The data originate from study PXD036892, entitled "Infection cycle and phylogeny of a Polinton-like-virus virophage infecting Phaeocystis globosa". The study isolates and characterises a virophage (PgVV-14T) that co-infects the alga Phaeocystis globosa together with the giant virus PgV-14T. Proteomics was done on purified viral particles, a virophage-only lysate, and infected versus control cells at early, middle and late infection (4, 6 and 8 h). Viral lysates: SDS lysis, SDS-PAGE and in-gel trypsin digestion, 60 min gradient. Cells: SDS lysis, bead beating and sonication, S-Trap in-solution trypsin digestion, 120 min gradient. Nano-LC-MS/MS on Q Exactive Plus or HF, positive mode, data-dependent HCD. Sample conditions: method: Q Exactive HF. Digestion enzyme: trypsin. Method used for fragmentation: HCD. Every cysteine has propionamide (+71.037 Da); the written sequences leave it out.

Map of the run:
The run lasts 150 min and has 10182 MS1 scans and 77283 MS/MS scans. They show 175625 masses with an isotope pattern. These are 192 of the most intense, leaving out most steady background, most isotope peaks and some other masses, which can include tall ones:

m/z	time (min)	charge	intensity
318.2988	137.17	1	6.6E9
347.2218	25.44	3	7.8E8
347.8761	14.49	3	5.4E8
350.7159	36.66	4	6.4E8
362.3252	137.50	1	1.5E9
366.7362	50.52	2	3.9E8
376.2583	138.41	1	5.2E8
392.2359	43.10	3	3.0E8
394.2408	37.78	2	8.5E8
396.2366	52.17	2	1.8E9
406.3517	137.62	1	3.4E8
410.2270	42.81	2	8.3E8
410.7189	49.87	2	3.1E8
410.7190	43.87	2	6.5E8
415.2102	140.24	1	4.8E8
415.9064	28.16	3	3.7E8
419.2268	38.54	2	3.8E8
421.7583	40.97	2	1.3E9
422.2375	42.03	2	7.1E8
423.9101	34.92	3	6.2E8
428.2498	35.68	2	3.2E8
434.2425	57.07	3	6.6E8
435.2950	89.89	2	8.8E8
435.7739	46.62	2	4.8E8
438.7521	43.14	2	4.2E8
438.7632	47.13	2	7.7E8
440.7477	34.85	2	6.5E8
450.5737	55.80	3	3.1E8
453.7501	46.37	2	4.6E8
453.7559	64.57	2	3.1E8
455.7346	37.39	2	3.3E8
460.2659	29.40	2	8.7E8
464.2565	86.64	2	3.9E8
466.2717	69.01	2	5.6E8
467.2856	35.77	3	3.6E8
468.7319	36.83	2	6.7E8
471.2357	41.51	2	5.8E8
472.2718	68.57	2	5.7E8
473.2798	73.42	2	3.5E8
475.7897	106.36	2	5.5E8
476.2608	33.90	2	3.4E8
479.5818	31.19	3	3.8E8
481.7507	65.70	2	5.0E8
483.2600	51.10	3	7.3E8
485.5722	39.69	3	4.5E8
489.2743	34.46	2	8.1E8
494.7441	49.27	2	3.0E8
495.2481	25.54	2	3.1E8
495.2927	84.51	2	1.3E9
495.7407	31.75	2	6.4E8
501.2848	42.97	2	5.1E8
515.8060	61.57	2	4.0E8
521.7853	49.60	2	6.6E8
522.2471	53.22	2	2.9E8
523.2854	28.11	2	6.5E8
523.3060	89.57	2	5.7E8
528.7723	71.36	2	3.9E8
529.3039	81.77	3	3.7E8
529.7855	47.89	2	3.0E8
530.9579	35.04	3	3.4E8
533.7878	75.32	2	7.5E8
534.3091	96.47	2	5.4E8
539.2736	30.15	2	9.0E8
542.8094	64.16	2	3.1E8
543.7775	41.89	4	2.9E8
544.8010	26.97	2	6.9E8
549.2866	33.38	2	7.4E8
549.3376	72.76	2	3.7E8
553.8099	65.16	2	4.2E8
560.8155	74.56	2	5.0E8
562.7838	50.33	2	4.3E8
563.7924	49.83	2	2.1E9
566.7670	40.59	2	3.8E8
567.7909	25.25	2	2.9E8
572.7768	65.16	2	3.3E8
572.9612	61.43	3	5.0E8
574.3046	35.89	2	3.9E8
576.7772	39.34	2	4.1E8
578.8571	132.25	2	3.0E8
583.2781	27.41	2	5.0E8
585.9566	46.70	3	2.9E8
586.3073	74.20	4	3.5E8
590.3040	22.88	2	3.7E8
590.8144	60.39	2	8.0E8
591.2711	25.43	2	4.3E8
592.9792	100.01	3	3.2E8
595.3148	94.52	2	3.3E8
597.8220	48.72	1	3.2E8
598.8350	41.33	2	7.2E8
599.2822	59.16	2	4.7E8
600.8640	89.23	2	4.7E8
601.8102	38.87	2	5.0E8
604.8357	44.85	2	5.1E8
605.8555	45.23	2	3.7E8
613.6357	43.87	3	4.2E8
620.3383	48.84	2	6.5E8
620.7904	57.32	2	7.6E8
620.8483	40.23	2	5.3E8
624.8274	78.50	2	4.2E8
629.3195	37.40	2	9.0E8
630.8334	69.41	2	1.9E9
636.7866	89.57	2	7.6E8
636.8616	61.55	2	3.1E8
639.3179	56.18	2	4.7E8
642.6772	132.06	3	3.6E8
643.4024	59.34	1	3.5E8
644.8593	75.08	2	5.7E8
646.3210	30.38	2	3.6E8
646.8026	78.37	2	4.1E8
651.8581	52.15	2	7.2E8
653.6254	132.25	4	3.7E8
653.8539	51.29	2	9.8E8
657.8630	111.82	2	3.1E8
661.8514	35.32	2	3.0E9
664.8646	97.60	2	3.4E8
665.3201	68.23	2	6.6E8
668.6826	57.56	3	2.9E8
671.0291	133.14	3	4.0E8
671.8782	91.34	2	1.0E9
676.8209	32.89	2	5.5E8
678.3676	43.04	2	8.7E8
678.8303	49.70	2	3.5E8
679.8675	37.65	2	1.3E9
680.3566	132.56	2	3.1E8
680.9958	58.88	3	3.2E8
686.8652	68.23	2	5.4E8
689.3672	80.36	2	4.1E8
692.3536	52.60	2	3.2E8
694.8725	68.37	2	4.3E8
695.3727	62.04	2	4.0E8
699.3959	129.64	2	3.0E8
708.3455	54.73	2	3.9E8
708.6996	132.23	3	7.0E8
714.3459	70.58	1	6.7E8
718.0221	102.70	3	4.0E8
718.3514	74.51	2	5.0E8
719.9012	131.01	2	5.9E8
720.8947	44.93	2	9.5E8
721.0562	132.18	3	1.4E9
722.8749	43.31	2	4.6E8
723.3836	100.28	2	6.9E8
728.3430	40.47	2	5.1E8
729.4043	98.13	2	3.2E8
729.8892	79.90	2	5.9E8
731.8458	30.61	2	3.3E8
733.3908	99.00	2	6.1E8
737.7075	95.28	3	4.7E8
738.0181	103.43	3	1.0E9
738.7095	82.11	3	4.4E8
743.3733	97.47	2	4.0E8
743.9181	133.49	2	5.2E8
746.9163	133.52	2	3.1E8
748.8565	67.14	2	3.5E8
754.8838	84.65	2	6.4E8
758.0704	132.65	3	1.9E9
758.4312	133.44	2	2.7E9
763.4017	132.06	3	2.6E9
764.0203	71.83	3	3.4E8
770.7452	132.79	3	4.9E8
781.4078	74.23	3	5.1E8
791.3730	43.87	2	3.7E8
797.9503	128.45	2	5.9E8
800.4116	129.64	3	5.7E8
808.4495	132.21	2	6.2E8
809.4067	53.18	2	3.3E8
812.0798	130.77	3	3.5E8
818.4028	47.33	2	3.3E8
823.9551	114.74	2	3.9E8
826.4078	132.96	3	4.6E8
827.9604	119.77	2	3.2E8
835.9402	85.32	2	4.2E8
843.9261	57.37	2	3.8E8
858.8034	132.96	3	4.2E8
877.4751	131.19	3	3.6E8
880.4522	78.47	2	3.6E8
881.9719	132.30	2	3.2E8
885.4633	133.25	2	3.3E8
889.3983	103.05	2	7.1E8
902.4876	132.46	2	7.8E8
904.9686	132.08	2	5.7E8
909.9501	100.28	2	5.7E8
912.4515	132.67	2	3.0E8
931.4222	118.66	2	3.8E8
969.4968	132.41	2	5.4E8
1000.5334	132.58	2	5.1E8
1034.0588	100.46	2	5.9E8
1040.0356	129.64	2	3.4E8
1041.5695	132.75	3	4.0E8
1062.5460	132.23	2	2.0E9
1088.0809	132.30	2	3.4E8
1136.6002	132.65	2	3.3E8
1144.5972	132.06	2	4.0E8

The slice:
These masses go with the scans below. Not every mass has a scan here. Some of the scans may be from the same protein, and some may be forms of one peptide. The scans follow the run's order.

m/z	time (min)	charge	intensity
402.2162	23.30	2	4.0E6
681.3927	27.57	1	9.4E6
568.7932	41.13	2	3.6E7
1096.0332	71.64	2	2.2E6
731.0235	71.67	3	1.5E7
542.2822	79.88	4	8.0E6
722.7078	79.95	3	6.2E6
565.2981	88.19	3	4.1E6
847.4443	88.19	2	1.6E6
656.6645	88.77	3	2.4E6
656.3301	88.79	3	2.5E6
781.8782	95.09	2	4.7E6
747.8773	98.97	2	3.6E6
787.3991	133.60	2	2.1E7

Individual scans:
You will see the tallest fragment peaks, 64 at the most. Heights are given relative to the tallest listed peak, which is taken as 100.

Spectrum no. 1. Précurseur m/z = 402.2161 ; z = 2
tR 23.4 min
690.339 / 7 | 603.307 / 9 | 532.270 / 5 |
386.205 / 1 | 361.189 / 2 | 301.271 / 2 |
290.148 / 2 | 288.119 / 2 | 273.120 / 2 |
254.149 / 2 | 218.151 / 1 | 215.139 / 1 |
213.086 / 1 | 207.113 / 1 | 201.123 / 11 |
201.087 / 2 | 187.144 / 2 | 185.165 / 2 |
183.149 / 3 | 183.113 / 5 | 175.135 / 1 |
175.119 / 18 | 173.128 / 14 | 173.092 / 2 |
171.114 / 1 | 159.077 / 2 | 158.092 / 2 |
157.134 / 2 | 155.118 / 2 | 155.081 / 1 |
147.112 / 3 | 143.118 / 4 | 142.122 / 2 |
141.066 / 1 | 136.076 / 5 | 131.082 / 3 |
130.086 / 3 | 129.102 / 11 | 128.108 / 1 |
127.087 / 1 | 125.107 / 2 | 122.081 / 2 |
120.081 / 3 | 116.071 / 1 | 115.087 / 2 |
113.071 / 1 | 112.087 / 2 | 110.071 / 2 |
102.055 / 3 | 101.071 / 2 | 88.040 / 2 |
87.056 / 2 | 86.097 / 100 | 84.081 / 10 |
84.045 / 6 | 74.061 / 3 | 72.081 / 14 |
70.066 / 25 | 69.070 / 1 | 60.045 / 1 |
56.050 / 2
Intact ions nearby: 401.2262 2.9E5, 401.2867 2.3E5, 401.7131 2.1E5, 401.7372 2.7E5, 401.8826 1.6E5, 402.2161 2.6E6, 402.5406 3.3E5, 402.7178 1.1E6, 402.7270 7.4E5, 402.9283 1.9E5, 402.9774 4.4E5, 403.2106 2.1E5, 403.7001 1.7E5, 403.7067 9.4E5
Top candidate: LSAEIDR (probable)
Source protein: inorganic diphosphatase (PANT1444_LOCUS18745, A0A7S0HZZ9, Phaeocystis antarctica)
Fragment annotation: 175.119 = y1+, 290.148 = y2+, 532.270 = y4+, 603.307 = y5+, 690.339 = y6+, 201.123 = b2+, 158.092 = y1-NH3+, 273.120 = y2-NH3+, 386.205 = y3-NH3+, 183.113 = b2-H2O+, 254.149 = b3-H2O+, 173.128 = a2+, 131.082 = internal SA-CO, 141.066 = internal SA-H2O, 159.077 = internal SA, 173.092 = internal AE-CO, 201.087 = internal AE, 288.119 = internal SAE, 60.045 = S immonium, 84.045 = E-H2O immonium, 86.097 = L/I immonium, 88.040 = D immonium, 102.055 = E immonium, 112.087 = R-NH3 immonium

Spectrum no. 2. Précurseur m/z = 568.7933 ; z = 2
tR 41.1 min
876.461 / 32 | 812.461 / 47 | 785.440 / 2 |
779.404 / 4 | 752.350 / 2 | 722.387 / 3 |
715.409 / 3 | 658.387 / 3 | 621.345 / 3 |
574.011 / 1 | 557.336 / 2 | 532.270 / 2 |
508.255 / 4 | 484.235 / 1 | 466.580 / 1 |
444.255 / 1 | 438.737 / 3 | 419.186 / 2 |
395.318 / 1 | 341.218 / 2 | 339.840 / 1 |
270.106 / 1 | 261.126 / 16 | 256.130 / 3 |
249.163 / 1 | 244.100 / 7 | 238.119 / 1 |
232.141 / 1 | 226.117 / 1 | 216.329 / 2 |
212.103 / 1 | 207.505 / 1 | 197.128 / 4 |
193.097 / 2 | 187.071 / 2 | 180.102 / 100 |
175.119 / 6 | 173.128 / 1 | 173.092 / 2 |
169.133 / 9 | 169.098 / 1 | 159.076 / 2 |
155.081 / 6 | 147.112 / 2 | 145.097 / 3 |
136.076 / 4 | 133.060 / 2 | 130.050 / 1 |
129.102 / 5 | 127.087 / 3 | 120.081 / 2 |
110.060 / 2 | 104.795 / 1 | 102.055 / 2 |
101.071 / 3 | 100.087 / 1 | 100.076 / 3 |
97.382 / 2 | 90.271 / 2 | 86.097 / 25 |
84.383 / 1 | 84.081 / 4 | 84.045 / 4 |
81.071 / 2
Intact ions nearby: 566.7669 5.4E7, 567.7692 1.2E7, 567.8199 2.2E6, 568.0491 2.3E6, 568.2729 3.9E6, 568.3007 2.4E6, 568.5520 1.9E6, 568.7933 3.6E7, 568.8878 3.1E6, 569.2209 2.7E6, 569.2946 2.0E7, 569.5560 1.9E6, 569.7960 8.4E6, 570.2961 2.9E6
Top candidate: LM(+15.99)PGTISVM(+15.99)R (favoured)
Source protein: inorganic diphosphatase (PANT1444_LOCUS18745, A0A7S0HZZ9, Phaeocystis antarctica), if the peptide is right
Fragment annotation: 175.119 = y1+, 508.255 = y4+, 621.345 = y5+, 722.387 = y6+, 779.404 = y7+, 876.461 = y8+, 438.737 = y8++, 261.126 = b2+, 444.255 = y4-CH4SO+, 658.387 = y6-CH4SO+, 715.409 = y7-CH4SO+, 812.461 = y8-CH4SO+, 197.128 = b2-CH4SO+, 238.119 = internal PGT-H2O, 256.130 = internal PGT, 86.097 = L/I immonium

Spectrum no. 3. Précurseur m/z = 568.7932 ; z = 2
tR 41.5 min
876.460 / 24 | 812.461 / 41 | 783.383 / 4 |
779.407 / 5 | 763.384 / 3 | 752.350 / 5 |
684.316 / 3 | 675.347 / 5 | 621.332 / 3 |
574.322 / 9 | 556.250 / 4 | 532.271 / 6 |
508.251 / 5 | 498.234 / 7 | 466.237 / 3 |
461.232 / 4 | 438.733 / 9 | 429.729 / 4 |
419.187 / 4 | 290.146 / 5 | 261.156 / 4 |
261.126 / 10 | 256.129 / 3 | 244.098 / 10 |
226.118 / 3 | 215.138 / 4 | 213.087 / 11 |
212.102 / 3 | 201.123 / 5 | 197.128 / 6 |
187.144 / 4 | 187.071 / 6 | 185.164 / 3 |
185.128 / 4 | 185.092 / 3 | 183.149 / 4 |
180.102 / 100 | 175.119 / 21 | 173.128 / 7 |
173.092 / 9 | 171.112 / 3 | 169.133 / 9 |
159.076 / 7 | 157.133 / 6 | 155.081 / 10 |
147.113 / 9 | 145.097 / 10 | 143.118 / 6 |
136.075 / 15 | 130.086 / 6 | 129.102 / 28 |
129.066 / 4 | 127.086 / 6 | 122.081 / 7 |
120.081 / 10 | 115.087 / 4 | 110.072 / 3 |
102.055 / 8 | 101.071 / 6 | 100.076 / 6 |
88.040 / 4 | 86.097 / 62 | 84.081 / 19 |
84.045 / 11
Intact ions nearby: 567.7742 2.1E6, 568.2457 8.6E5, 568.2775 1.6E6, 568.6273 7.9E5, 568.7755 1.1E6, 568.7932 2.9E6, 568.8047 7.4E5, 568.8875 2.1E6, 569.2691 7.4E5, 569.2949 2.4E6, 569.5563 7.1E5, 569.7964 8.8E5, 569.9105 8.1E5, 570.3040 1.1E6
Top candidate: LM(+15.99)PGTISVM(+15.99)R (uncertain)
Source protein: inorganic diphosphatase (PANT1444_LOCUS18745, A0A7S0HZZ9, Phaeocystis antarctica), if the peptide is right
Fragment annotation: 175.119 = y1+, 508.251 = y4+, 621.332 = y5+, 779.407 = y7+, 876.460 = y8+, 438.733 = y8++, 261.126 = b2+, 812.461 = y8-CH4SO+, 429.729 = y8-H2O++, 197.128 = b2-CH4SO+, 498.234 = b5-H2O+, 256.129 = internal PGT, 86.097 = L/I immonium

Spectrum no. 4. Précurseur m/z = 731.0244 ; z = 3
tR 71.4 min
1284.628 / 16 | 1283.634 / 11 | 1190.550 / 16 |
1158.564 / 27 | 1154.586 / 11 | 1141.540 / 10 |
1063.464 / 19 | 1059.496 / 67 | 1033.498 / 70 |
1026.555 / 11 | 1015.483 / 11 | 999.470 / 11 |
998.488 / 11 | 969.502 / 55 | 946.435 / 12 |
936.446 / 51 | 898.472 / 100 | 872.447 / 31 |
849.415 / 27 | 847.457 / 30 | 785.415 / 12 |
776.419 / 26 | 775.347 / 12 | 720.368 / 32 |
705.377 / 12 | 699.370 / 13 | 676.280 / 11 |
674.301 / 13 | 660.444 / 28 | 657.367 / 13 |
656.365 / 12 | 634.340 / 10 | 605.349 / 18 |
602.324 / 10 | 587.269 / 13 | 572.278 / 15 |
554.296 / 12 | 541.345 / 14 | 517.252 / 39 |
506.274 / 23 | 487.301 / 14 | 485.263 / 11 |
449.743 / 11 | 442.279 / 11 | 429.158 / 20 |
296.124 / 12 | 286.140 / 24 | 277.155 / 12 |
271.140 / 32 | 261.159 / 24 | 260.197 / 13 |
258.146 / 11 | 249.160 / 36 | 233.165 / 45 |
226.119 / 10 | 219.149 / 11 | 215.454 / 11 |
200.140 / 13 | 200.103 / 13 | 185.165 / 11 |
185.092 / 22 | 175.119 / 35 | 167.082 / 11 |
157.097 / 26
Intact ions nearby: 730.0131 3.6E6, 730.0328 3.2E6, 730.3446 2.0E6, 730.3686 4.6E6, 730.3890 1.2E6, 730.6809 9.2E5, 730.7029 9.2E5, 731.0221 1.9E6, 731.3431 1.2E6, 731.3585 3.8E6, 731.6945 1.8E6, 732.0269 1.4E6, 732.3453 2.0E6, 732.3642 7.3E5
Top candidate: GVNLTSKDEDVPSEDVAM(+15.99)LR (secure)
Source protein: inorganic diphosphatase (PANT1444_LOCUS18745, A0A7S0HZZ9, Phaeocystis antarctica)
Fragment annotation: 175.119 = y1+, 506.274 = y4+, 605.349 = y5+, 720.368 = y6+, 849.415 = y7+, 936.446 = y8+, 1033.498 = y9+, 517.252 = y9++, 157.097 = b2+, 271.140 = b3+, 1059.496 = b10+, 1158.564 = b11+, 442.279 = y4-CH4SO+, 541.345 = y5-CH4SO+, 785.415 = y7-CH4SO+, 872.447 = y8-CH4SO+, 969.502 = y9-CH4SO+, 1015.483 = y9-H2O+, 554.296 = b6-H2O+, 1141.540 = b11-NH3+, 286.140 = internal DVA, 429.158 = internal PSED

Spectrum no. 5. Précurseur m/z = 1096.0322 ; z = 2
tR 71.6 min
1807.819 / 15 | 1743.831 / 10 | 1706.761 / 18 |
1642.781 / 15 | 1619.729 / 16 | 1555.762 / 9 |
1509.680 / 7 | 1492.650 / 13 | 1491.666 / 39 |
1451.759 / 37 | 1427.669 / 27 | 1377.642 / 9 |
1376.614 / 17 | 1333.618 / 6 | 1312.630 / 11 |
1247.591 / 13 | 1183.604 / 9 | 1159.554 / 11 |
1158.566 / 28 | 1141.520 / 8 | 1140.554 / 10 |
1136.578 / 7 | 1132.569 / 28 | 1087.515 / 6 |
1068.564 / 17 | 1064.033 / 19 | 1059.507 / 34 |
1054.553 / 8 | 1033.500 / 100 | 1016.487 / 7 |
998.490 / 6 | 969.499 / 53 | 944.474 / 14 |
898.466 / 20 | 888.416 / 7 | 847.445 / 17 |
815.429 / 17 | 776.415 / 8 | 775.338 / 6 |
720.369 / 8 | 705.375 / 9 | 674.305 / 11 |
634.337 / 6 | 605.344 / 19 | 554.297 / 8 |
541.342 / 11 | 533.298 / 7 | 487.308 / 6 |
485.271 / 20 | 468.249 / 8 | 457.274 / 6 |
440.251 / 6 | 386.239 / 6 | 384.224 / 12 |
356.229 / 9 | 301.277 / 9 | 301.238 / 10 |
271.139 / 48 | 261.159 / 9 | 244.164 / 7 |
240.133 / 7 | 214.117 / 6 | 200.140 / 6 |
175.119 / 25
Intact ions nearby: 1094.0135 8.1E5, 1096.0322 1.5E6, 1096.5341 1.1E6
Same neutral mass as scan 4, in a different charge state and at about the same time. The peaks in common include that scan's b3+, b10+, b11+, y1+, y5+, y6+ and y9+.
Top candidate: GVNLTSKDEDVPSEDVAM(+15.99)LR (secure)
Source protein: inorganic diphosphatase (PANT1444_LOCUS18745, A0A7S0HZZ9, Phaeocystis antarctica)
Fragment annotation: 175.119 = y1+, 605.344 = y5+, 720.369 = y6+, 1033.500 = y9+, 1132.569 = y10+, 1247.591 = y11+, 1376.614 = y12+, 1491.666 = y13+, 1807.819 = y16+, 271.139 = b3+, 384.224 = b4+, 485.271 = b5+, 815.429 = b8+, 944.474 = b9+, 1059.507 = b10+, 1158.566 = b11+, 541.342 = y5-CH4SO+, 969.499 = y9-CH4SO+, 1016.487 = y9-NH3+, 1068.564 = y10-CH4SO+, 1312.630 = y12-CH4SO+, 1427.669 = y13-CH4SO+, 1555.762 = y14-CH4SO+, 1743.831 = y16-CH4SO+, 468.249 = b5-NH3+, 554.297 = b6-H2O+, 1140.554 = b11-H2O+, 1141.520 = b11-NH3+, 356.229 = a4+, 457.274 = a5+, 1064.033 = parent-CH4SO++, 1087.515 = parent-NH3++, 214.117 = internal VN

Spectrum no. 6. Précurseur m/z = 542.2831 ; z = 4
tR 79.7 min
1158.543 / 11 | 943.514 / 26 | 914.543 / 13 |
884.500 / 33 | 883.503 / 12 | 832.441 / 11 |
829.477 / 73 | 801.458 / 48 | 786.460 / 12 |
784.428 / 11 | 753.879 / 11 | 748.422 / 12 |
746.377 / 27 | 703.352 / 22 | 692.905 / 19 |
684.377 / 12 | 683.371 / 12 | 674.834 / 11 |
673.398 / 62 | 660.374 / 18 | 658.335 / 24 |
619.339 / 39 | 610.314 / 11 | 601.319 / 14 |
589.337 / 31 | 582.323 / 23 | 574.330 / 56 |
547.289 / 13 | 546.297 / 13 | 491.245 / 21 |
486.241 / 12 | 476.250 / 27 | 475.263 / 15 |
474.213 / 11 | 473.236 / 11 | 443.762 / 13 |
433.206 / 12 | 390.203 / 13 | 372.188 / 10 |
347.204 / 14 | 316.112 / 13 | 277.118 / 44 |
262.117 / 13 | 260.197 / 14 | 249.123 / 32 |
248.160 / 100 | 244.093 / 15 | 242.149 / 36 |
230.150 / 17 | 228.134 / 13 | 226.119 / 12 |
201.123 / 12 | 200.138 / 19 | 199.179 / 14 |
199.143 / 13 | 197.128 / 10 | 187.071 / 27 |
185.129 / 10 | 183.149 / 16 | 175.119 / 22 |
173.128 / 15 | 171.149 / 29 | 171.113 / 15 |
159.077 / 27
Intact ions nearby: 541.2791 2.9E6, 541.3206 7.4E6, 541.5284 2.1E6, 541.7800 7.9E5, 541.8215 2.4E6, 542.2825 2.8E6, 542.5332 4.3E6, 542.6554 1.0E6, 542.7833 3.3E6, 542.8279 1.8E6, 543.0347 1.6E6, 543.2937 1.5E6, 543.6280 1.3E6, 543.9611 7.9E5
Top candidate: AKFEIATGEEFNPIKQDTK (secure)
Source protein: inorganic diphosphatase (PANT1444_LOCUS18745, A0A7S0HZZ9, Phaeocystis antarctica)
Fragment annotation: 248.160 = y2+, 491.245 = y4+, 619.339 = y5+, 829.477 = y7+, 943.514 = y8+, 610.314 = y10++, 674.834 = y11++, 703.352 = y12++, 753.879 = y13++, 200.138 = b2+, 347.204 = b3+, 476.250 = b4+, 589.337 = b5+, 660.374 = b6+, 230.150 = y2-H2O+, 473.236 = y4-H2O+, 474.213 = y4-NH3+, 601.319 = y5-H2O+, 316.112 = internal GEE, 372.188 = internal KQD, 390.203 = internal FEI, 582.323 = internal PIKQD, 683.371 = internal PIKQDT

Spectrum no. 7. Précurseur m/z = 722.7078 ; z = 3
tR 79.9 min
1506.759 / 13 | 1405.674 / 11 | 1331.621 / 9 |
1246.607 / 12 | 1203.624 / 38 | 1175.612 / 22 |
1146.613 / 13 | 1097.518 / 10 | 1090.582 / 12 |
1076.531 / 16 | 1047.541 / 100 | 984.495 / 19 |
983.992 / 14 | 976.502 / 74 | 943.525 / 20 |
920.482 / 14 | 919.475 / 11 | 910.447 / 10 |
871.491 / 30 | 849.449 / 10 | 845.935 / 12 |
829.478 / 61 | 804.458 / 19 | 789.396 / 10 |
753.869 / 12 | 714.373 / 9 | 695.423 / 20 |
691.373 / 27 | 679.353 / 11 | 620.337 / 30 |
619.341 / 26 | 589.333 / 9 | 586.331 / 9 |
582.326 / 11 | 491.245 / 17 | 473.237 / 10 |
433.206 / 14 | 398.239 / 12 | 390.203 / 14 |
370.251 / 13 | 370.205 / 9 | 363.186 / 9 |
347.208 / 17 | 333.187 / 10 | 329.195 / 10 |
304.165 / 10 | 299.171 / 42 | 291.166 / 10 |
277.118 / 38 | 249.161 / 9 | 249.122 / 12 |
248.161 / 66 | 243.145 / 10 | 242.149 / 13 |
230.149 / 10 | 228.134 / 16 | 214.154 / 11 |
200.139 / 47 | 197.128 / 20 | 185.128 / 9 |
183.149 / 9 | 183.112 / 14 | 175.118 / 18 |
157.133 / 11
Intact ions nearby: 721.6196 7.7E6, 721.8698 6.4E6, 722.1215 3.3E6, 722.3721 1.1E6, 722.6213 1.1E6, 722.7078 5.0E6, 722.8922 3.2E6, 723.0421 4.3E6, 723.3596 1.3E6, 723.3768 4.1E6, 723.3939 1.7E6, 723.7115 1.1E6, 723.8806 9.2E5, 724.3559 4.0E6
Same neutral mass as scan 6, in a different charge state and at about the same time. The peaks in common include that scan's b3+, b5+, y2+, y4+, y5+, y7+, y8+ and y13++.
Top candidate: AKFEIATGEEFNPIKQDTK (secure)
Source protein: inorganic diphosphatase (PANT1444_LOCUS18745, A0A7S0HZZ9, Phaeocystis antarctica)
Fragment annotation: 248.161 = y2+, 363.186 = y3+, 491.245 = y4+, 619.341 = y5+, 829.478 = y7+, 943.525 = y8+, 1090.582 = y9+, 1405.674 = y12+, 1506.759 = y13+, 753.869 = y13++, 789.396 = y14++, 845.935 = y15++, 910.447 = y16++, 983.992 = y17++, 200.139 = b2+, 347.208 = b3+, 589.333 = b5+, 1076.531 = b10+, 230.149 = y2-H2O+, 473.237 = y4-H2O+, 183.112 = b2-NH3+, 329.195 = b3-H2O+, 390.203 = internal FEI, 582.326 = internal PIKQD, 984.495 = y17++ M+1

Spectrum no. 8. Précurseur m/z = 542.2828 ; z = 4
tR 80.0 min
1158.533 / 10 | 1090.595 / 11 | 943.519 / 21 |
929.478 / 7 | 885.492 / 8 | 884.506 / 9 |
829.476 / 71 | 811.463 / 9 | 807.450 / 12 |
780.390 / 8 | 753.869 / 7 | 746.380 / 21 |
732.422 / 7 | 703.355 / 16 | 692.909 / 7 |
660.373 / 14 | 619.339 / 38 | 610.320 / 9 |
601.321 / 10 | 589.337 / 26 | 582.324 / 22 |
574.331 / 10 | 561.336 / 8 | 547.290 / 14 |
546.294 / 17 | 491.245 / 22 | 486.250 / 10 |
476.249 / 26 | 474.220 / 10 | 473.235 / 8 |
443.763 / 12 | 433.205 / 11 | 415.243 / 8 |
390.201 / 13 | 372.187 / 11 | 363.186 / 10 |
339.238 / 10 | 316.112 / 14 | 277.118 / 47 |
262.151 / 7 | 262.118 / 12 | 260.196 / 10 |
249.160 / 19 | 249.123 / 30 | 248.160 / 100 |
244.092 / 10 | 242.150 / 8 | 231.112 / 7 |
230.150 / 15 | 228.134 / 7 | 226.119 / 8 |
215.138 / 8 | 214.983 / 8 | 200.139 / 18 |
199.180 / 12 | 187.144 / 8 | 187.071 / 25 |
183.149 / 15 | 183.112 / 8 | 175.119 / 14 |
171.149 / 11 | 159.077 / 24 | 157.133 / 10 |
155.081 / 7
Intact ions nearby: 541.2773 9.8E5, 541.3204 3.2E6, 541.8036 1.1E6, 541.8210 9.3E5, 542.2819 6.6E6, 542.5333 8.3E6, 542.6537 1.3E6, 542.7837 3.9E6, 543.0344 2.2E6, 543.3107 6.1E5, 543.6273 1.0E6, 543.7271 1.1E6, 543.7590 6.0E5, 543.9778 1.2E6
Same neutral mass as scan 7, at another charge and at about the same time. Shared peaks include scan 7's y2+, y3+, y4+, y5+, y7+, y8+, y9+ and y13++.
Top candidate: AKFEIATGEEFNPIKQDTK (secure)
Source protein: inorganic diphosphatase (PANT1444_LOCUS18745, A0A7S0HZZ9, Phaeocystis antarctica)
Fragment annotation: 248.160 = y2+, 363.186 = y3+, 491.245 = y4+, 619.339 = y5+, 732.422 = y6+, 829.476 = y7+, 415.243 = y7++, 943.519 = y8+, 1090.595 = y9+, 610.320 = y10++, 703.355 = y12++, 753.869 = y13++, 200.139 = b2+, 476.249 = b4+, 589.337 = b5+, 660.373 = b6+, 230.150 = y2-H2O+, 473.235 = y4-H2O+, 474.220 = y4-NH3+, 601.321 = y5-H2O+, 811.463 = y7-H2O+, 780.390 = y14-H2O++, 183.112 = b2-NH3+, 929.478 = b9-H2O+, 561.336 = a5+, 159.077 = internal TG, 187.071 = internal GE, 244.092 = internal QD, 249.123 = internal FE-CO, 262.118 = internal FN, 277.118 = internal FE, 316.112 = internal GEE, 339.238 = internal PIK, 372.187 = internal KQD, 390.201 = internal FEI, 582.324 = internal PIKQD

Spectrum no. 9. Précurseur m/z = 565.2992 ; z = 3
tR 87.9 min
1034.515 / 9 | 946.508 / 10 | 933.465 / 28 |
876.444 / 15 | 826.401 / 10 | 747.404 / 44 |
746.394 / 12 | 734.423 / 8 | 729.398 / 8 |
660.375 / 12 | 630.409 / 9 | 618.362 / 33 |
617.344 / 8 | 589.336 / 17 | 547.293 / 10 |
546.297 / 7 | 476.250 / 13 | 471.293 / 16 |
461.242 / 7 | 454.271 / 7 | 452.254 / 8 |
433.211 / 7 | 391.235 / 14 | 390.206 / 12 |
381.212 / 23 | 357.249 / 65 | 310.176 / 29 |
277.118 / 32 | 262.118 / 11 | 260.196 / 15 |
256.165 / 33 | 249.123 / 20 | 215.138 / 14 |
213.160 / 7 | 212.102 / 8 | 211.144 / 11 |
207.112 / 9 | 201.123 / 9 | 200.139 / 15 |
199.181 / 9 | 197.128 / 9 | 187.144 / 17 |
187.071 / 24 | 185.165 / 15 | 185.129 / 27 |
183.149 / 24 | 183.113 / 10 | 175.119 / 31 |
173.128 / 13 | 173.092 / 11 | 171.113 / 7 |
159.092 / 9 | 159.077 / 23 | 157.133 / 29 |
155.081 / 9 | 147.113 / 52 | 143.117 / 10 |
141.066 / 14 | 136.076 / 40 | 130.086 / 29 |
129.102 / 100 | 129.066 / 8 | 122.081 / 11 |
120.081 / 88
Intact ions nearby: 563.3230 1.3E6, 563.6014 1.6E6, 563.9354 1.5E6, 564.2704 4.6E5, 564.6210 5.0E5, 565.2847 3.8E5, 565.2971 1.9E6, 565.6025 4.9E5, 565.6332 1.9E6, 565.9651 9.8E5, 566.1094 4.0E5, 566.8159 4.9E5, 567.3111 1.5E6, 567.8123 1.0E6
Compared with scan 7, this peptide measures about 472.23 Da lighter. Shared peaks include scan 7's b2+ and b5+. Moved by the same mass: that scan's y5+ to 147.113 (y1+ here), y7+ to 357.249 (y3+ here), y8+ to 471.293 (y4+ here), y9+ to 618.362 (y5+ here), y12+ to 933.465 (y8+ here).
Top candidate: AKFEIATGEEFNPIK (secure)
Source protein: inorganic diphosphatase (PANT1444_LOCUS18745, A0A7S0HZZ9, Phaeocystis antarctica)
Fragment annotation: 147.113 = y1+, 260.196 = y2+, 357.249 = y3+, 471.293 = y4+, 618.362 = y5+, 747.404 = y6+, 876.444 = y7+, 933.465 = y8+, 1034.515 = y9+, 200.139 = b2+, 476.250 = b4+, 589.336 = b5+, 660.375 = b6+, 381.212 = b7++, 129.102 = y1-H2O+, 130.086 = y1-NH3+, 454.271 = y4-NH3+, 729.398 = y6-H2O+, 183.113 = b2-NH3+, 141.066 = internal TG-H2O, 155.081 = internal AT-H2O, 157.133 = internal IA-CO, 159.077 = internal TG, 173.092 = internal AT, 183.149 = internal PI-CO, 185.129 = internal IA, 187.071 = internal GE, 211.144 = internal PI, 212.102 = internal NP, 249.123 = internal FE-CO, 262.118 = internal FN, 277.118 = internal FE, 461.242 = internal FEIA, 120.081 = F immonium

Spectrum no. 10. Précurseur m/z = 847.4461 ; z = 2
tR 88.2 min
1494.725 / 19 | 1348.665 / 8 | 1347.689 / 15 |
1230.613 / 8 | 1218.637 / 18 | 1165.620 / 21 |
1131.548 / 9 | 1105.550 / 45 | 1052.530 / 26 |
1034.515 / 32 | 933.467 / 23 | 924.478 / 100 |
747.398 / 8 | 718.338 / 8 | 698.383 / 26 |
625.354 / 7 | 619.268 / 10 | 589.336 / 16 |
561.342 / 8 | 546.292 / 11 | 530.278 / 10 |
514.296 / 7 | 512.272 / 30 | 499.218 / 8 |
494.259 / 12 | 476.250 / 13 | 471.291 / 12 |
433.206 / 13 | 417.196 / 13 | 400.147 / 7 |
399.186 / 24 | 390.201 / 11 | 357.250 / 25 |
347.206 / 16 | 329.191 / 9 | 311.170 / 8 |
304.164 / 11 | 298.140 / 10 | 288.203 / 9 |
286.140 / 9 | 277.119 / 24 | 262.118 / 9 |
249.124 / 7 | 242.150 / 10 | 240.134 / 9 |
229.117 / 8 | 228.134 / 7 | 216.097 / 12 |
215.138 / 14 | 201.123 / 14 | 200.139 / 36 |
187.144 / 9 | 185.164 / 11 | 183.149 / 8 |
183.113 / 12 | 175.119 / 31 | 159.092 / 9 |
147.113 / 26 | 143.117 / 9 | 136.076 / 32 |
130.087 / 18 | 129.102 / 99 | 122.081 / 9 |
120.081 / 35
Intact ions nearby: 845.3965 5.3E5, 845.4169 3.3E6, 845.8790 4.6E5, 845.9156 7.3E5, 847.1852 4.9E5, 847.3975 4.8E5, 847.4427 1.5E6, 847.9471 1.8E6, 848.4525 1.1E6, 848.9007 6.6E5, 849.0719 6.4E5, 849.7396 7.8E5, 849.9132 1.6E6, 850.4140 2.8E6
The same neutral mass as scan 9, in a different charge state and at about the same time. Recurring here: that scan's b4+, b5+, y1+, y3+, y4+, y6+, y8+ and y9+.
Top candidate: AKFEIATGEEFNPIK (secure)
Source protein: inorganic diphosphatase (PANT1444_LOCUS18745, A0A7S0HZZ9, Phaeocystis antarctica)
Fragment annotation: 147.113 = y1+, 357.250 = y3+, 471.291 = y4+, 747.398 = y6+, 933.467 = y8+, 1034.515 = y9+, 1105.550 = y10+, 1218.637 = y11+, 1347.689 = y12+, 200.139 = b2+, 347.206 = b3+, 476.250 = b4+, 589.336 = b5+, 129.102 = y1-H2O+, 130.087 = y1-NH3+, 183.113 = b2-NH3+, 561.342 = a5+, 390.201 = internal FEI, 120.081 = F immonium

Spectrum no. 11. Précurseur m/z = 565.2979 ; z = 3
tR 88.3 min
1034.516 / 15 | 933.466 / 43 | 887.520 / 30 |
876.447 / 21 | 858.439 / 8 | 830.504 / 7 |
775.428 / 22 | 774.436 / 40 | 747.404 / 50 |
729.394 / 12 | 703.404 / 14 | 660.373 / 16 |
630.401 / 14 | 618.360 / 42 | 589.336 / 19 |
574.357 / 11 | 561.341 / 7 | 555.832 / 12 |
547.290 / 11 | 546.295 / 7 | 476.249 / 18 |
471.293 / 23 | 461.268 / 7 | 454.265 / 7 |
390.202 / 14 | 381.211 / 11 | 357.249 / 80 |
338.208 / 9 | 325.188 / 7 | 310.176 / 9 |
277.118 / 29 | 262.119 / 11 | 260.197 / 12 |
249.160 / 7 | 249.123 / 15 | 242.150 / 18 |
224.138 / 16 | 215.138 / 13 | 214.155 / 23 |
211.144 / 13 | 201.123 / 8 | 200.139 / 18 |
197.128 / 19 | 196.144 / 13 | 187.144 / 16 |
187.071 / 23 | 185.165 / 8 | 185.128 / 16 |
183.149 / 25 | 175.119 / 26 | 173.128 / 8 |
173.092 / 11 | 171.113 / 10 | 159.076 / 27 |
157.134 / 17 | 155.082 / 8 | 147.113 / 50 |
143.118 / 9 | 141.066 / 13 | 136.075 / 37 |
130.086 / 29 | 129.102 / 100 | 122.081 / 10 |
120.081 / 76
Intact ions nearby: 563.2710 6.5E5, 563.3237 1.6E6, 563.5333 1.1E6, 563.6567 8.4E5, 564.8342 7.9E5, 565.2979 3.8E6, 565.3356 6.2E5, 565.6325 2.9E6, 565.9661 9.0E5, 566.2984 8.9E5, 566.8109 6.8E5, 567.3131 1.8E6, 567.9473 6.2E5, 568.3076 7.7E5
The same precursor as scan 9 and at about the same time. The peaks in common include that scan's y2+, y3+, y4+, y5+, y6+, y7+, y8+ and y9+.
Top candidate: AKFEIATGEEFNPIK (secure)
Source protein: inorganic diphosphatase (PANT1444_LOCUS18745, A0A7S0HZZ9, Phaeocystis antarctica)
Fragment annotation: 147.113 = y1+, 260.197 = y2+, 357.249 = y3+, 471.293 = y4+, 618.360 = y5+, 747.404 = y6+, 876.447 = y7+, 933.466 = y8+, 1034.516 = y9+, 200.139 = b2+, 476.249 = b4+, 589.336 = b5+, 660.373 = b6+, 381.211 = b7++, 129.102 = y1-H2O+, 130.086 = y1-NH3+, 454.265 = y4-NH3+, 729.394 = y6-H2O+, 858.439 = y7-H2O+, 561.341 = a5+, 141.066 = internal TG-H2O, 155.082 = internal AT-H2O, 157.134 = internal IA-CO, 159.076 = internal TG, 173.092 = internal AT, 183.149 = internal PI-CO, 185.128 = internal IA, 187.071 = internal GE, 211.144 = internal PI, 249.123 = internal FE-CO, 262.119 = internal FN, 277.118 = internal FE, 325.188 = internal NPI, 390.202 = internal FEI, 120.081 = F immonium

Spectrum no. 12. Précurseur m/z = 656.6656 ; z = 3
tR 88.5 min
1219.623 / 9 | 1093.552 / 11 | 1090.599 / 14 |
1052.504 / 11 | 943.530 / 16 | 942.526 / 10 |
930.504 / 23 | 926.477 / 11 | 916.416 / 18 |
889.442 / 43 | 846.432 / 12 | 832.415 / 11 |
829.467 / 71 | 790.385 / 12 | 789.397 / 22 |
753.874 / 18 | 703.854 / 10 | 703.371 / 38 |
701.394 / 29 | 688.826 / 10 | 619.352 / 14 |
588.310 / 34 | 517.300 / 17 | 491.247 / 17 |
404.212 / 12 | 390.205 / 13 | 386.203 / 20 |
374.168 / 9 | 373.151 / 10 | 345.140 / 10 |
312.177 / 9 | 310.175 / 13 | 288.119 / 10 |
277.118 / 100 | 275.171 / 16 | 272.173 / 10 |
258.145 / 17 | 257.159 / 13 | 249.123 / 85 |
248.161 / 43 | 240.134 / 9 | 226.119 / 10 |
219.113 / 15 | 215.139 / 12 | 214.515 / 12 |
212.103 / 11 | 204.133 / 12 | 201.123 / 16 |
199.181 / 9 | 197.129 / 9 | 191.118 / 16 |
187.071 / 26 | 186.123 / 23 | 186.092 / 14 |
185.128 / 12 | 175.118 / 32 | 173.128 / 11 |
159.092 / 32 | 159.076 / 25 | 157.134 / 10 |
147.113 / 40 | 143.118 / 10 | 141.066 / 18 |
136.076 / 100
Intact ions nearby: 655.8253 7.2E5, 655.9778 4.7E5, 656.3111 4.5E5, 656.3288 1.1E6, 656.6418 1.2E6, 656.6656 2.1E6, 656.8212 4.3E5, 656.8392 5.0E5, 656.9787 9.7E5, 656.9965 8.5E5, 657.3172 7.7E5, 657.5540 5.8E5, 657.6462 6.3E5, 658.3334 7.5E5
Top candidate: FEIATGEEFNPIKQDTK picked at isotope +1 (secure)
Source protein: inorganic diphosphatase (PANT1444_LOCUS18745, A0A7S0HZZ9, Phaeocystis antarctica)
Fragment annotation: 147.113 = y1+, 248.161 = y2+, 491.247 = y4+, 619.352 = y5+, 310.175 = y5++, 829.467 = y7+, 943.530 = y8+, 1090.599 = y9+, 1219.623 = y10+, 753.874 = y13++, 789.397 = y14++, 277.118 = b2+, 390.205 = b3+, 926.477 = y8-NH3+, 249.123 = a2+, 288.119 = internal TGE, 345.140 = internal QDT

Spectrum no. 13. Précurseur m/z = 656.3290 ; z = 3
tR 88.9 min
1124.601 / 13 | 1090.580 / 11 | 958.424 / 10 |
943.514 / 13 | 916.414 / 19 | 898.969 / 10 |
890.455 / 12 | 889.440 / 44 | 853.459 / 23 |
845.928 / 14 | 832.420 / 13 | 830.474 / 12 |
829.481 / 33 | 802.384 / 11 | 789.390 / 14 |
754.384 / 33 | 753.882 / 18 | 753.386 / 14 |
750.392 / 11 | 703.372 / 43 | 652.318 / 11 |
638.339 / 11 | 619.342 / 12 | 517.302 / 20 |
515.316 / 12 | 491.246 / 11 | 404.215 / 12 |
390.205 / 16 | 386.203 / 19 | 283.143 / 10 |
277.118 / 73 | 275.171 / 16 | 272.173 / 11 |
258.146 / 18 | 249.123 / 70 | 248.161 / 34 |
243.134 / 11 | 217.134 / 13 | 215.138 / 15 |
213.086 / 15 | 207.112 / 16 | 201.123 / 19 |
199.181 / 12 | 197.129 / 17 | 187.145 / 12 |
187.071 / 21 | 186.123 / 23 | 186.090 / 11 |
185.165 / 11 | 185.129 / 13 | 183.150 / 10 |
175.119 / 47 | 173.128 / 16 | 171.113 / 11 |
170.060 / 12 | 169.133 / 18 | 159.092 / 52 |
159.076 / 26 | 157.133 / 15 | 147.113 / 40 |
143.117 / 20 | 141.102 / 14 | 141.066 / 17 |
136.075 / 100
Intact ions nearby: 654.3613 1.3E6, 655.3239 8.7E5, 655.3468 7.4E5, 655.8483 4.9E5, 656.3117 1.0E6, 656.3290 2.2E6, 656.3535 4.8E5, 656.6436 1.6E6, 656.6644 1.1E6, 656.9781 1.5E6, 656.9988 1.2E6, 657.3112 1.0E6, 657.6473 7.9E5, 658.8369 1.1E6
Against scan 7, this peptide measures about 199.14 Da lighter. Shared peaks include scan 7's y4+, y5+, y7+, y8+, y9+, y13++, y14++ and y15++. Shifted by that mass: scan 7's b5+ to 390.205 (b3+ here).
Top candidate: FEIATGEEFNPIKQDTK (secure)
Source protein: inorganic diphosphatase (PANT1444_LOCUS18745, A0A7S0HZZ9, Phaeocystis antarctica)
Fragment annotation: 147.113 = y1+, 248.161 = y2+, 491.246 = y4+, 619.342 = y5+, 829.481 = y7+, 943.514 = y8+, 1090.580 = y9+, 753.882 = y13++, 789.390 = y14++, 845.928 = y15++, 277.118 = b2+, 390.205 = b3+, 249.123 = a2+, 754.384 = y13++ M+1

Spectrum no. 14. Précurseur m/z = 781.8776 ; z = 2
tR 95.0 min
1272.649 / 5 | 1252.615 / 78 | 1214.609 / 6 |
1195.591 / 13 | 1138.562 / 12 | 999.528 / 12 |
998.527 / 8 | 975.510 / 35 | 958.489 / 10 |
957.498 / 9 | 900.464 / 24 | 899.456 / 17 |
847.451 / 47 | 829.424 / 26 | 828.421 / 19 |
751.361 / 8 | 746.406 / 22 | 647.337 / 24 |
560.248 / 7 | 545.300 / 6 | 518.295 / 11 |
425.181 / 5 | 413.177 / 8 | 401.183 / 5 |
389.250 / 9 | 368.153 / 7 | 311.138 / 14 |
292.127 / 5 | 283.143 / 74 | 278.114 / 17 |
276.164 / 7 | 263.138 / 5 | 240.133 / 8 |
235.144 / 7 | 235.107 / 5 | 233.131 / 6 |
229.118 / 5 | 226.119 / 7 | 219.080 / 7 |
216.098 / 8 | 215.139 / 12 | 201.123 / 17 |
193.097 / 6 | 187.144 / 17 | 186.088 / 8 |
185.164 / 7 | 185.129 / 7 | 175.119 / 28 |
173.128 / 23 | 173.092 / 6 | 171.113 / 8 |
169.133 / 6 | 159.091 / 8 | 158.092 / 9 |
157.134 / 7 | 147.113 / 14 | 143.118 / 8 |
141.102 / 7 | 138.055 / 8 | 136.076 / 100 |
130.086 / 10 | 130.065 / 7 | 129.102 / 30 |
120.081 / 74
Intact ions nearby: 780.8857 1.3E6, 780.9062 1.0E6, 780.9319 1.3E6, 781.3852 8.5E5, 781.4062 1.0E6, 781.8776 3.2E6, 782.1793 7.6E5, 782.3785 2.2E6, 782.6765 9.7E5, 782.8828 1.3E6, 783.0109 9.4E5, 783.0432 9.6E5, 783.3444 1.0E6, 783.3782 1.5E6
Top candidate: FYGGYQTVEELTR (secure)
Source protein: Thioredoxin domain-containing protein (PANT1444_LOCUS9476, A0A7S0HH18, Phaeocystis antarctica)
Fragment annotation: 175.119 = y1+, 276.164 = y2+, 389.250 = y3+, 518.295 = y4+, 647.337 = y5+, 746.406 = y6+, 847.451 = y7+, 975.510 = y8+, 1138.562 = y9+, 1195.591 = y10+, 1252.615 = y11+, 311.138 = b2+, 425.181 = b4+, 158.092 = y1-NH3+, 957.498 = y8-H2O+, 958.489 = y8-NH3+, 283.143 = a2+, 173.128 = internal TV-CO, 187.144 = internal LT-CO, 201.123 = internal TV, 215.139 = internal LT, 229.118 = internal VE, 278.114 = internal YGG, 292.127 = internal YQ, 120.081 = F immonium, 136.076 = Y immonium

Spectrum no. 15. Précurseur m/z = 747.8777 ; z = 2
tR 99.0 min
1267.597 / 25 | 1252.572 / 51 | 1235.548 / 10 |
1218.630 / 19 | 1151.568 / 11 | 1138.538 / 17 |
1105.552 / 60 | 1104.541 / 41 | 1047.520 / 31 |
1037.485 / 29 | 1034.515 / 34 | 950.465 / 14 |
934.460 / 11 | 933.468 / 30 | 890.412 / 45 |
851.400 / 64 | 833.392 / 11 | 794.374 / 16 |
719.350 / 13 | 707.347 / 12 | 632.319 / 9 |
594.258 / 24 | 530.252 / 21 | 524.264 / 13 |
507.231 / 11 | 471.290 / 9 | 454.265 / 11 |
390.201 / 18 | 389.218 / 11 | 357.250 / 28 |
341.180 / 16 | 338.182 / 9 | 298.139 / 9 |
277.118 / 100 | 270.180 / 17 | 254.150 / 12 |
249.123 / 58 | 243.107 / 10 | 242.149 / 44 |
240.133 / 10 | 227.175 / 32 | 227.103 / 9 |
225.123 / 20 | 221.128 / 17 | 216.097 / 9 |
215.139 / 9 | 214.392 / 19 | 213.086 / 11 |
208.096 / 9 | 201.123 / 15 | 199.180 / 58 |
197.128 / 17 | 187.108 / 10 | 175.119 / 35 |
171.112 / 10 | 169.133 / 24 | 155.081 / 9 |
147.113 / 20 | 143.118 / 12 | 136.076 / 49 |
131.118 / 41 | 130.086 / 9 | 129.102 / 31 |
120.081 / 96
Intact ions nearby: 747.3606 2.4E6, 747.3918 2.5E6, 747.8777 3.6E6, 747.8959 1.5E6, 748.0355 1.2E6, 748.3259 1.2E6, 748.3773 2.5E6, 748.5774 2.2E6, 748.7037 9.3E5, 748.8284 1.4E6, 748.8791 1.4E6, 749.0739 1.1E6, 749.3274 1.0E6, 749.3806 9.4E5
Relative to scan 11, the neutral mass is about 199.13 Da lighter. Recurring here: that scan's y1+, y3+, y4+, y8+ and y9+. Shifted by that mass: that scan's b4+ to 277.118 (b2+ here), b5+ to 390.201 (b3+ here).
Top candidate: FEIATGEEFNPIK (secure)
Source protein: inorganic diphosphatase (PANT1444_LOCUS18745, A0A7S0HZZ9, Phaeocystis antarctica)
Fragment annotation: 147.113 = y1+, 357.250 = y3+, 471.290 = y4+, 933.468 = y8+, 1034.515 = y9+, 1105.552 = y10+, 1218.630 = y11+, 277.118 = b2+, 390.201 = b3+, 1235.548 = b11+, 129.102 = y1-H2O+, 130.086 = y1-NH3+, 454.265 = y4-NH3+, 249.123 = a2+, 120.081 = F immonium

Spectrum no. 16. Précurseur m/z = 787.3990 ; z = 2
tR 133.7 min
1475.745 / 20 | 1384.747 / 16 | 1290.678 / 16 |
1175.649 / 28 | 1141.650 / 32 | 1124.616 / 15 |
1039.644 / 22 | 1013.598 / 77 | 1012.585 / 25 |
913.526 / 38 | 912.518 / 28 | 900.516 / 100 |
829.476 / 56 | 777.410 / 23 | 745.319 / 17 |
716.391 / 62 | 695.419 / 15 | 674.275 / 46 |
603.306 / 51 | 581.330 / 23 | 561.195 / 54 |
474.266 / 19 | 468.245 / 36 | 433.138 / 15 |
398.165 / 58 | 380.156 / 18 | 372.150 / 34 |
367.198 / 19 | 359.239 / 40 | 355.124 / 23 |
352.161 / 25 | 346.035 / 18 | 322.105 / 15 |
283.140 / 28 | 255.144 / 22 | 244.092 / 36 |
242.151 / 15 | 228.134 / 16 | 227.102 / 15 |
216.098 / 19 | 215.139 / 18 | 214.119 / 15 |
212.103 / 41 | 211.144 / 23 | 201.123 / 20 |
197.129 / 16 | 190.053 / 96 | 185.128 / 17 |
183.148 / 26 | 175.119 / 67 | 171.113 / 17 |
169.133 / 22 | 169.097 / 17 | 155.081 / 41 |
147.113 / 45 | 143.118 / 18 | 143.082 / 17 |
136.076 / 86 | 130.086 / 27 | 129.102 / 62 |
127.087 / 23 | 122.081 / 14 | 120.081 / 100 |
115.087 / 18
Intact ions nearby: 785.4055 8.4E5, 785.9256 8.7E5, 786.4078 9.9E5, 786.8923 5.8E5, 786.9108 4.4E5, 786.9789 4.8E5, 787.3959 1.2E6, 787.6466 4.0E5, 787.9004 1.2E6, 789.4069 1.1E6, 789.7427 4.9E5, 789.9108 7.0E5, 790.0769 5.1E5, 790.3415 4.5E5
Top candidate: (+42.01)-M(+15.99)DQQLALIEDALR (secure)
Source protein: inorganic diphosphatase (PANT1444_LOCUS18745, A0A7S0HZZ9, Phaeocystis antarctica)
Fragment annotation: 175.119 = y1+, 359.239 = y3+, 474.266 = y4+, 603.306 = y5+, 716.391 = y6+, 829.476 = y7+, 900.516 = y8+, 1013.598 = y9+, 1141.650 = y10+, 1384.747 = y12+, 190.053 = b1+, 433.138 = b3+, 561.195 = b4+, 674.275 = b5+, 745.319 = b6+, 1124.616 = y10-NH3+, 372.150 = internal DQQ

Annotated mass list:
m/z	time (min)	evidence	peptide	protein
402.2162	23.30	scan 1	LSAEIDR	inorganic diphosphatase (A0A7S0HZZ9)
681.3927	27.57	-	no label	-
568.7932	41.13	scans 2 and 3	LM(+15.99)PGTISVM(+15.99)R (uncertain)	inorganic diphosphatase (A0A7S0HZZ9), if the peptide is right
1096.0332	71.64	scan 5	GVNLTSKDEDVPSEDVAM(+15.99)LR	inorganic diphosphatase (A0A7S0HZZ9)
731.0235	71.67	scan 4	GVNLTSKDEDVPSEDVAM(+15.99)LR	inorganic diphosphatase (A0A7S0HZZ9)
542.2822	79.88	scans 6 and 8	AKFEIATGEEFNPIKQDTK	inorganic diphosphatase (A0A7S0HZZ9)
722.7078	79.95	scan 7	AKFEIATGEEFNPIKQDTK	inorganic diphosphatase (A0A7S0HZZ9)
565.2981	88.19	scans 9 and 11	AKFEIATGEEFNPIK	inorganic diphosphatase (A0A7S0HZZ9)
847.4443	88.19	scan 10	AKFEIATGEEFNPIK	inorganic diphosphatase (A0A7S0HZZ9)
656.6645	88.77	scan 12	FEIATGEEFNPIKQDTK picked at isotope +1	inorganic diphosphatase (A0A7S0HZZ9)
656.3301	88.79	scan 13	FEIATGEEFNPIKQDTK	inorganic diphosphatase (A0A7S0HZZ9)
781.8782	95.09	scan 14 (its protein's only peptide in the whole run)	FYGGYQTVEELTR	Thioredoxin domain-containing protein (A0A7S0HH18) (rests on one peptide)
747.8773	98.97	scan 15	FEIATGEEFNPIK	inorganic diphosphatase (A0A7S0HZZ9)
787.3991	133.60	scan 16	(+42.01)-M(+15.99)DQQLALIEDALR	inorganic diphosphatase (A0A7S0HZZ9)

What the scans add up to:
- Scans 1, 4, 5, 6, 7, 8, 9, 10, 11, 12, 13, 15 and 16: 7 peptides of inorganic diphosphatase (PANT1444_LOCUS18745, A0A7S0HZZ9, Phaeocystis antarctica). These scans cover residues 1-13, 110-116, 125-144 and 295-313 of its 441 residues. Scans 2 and 3 may belong here too.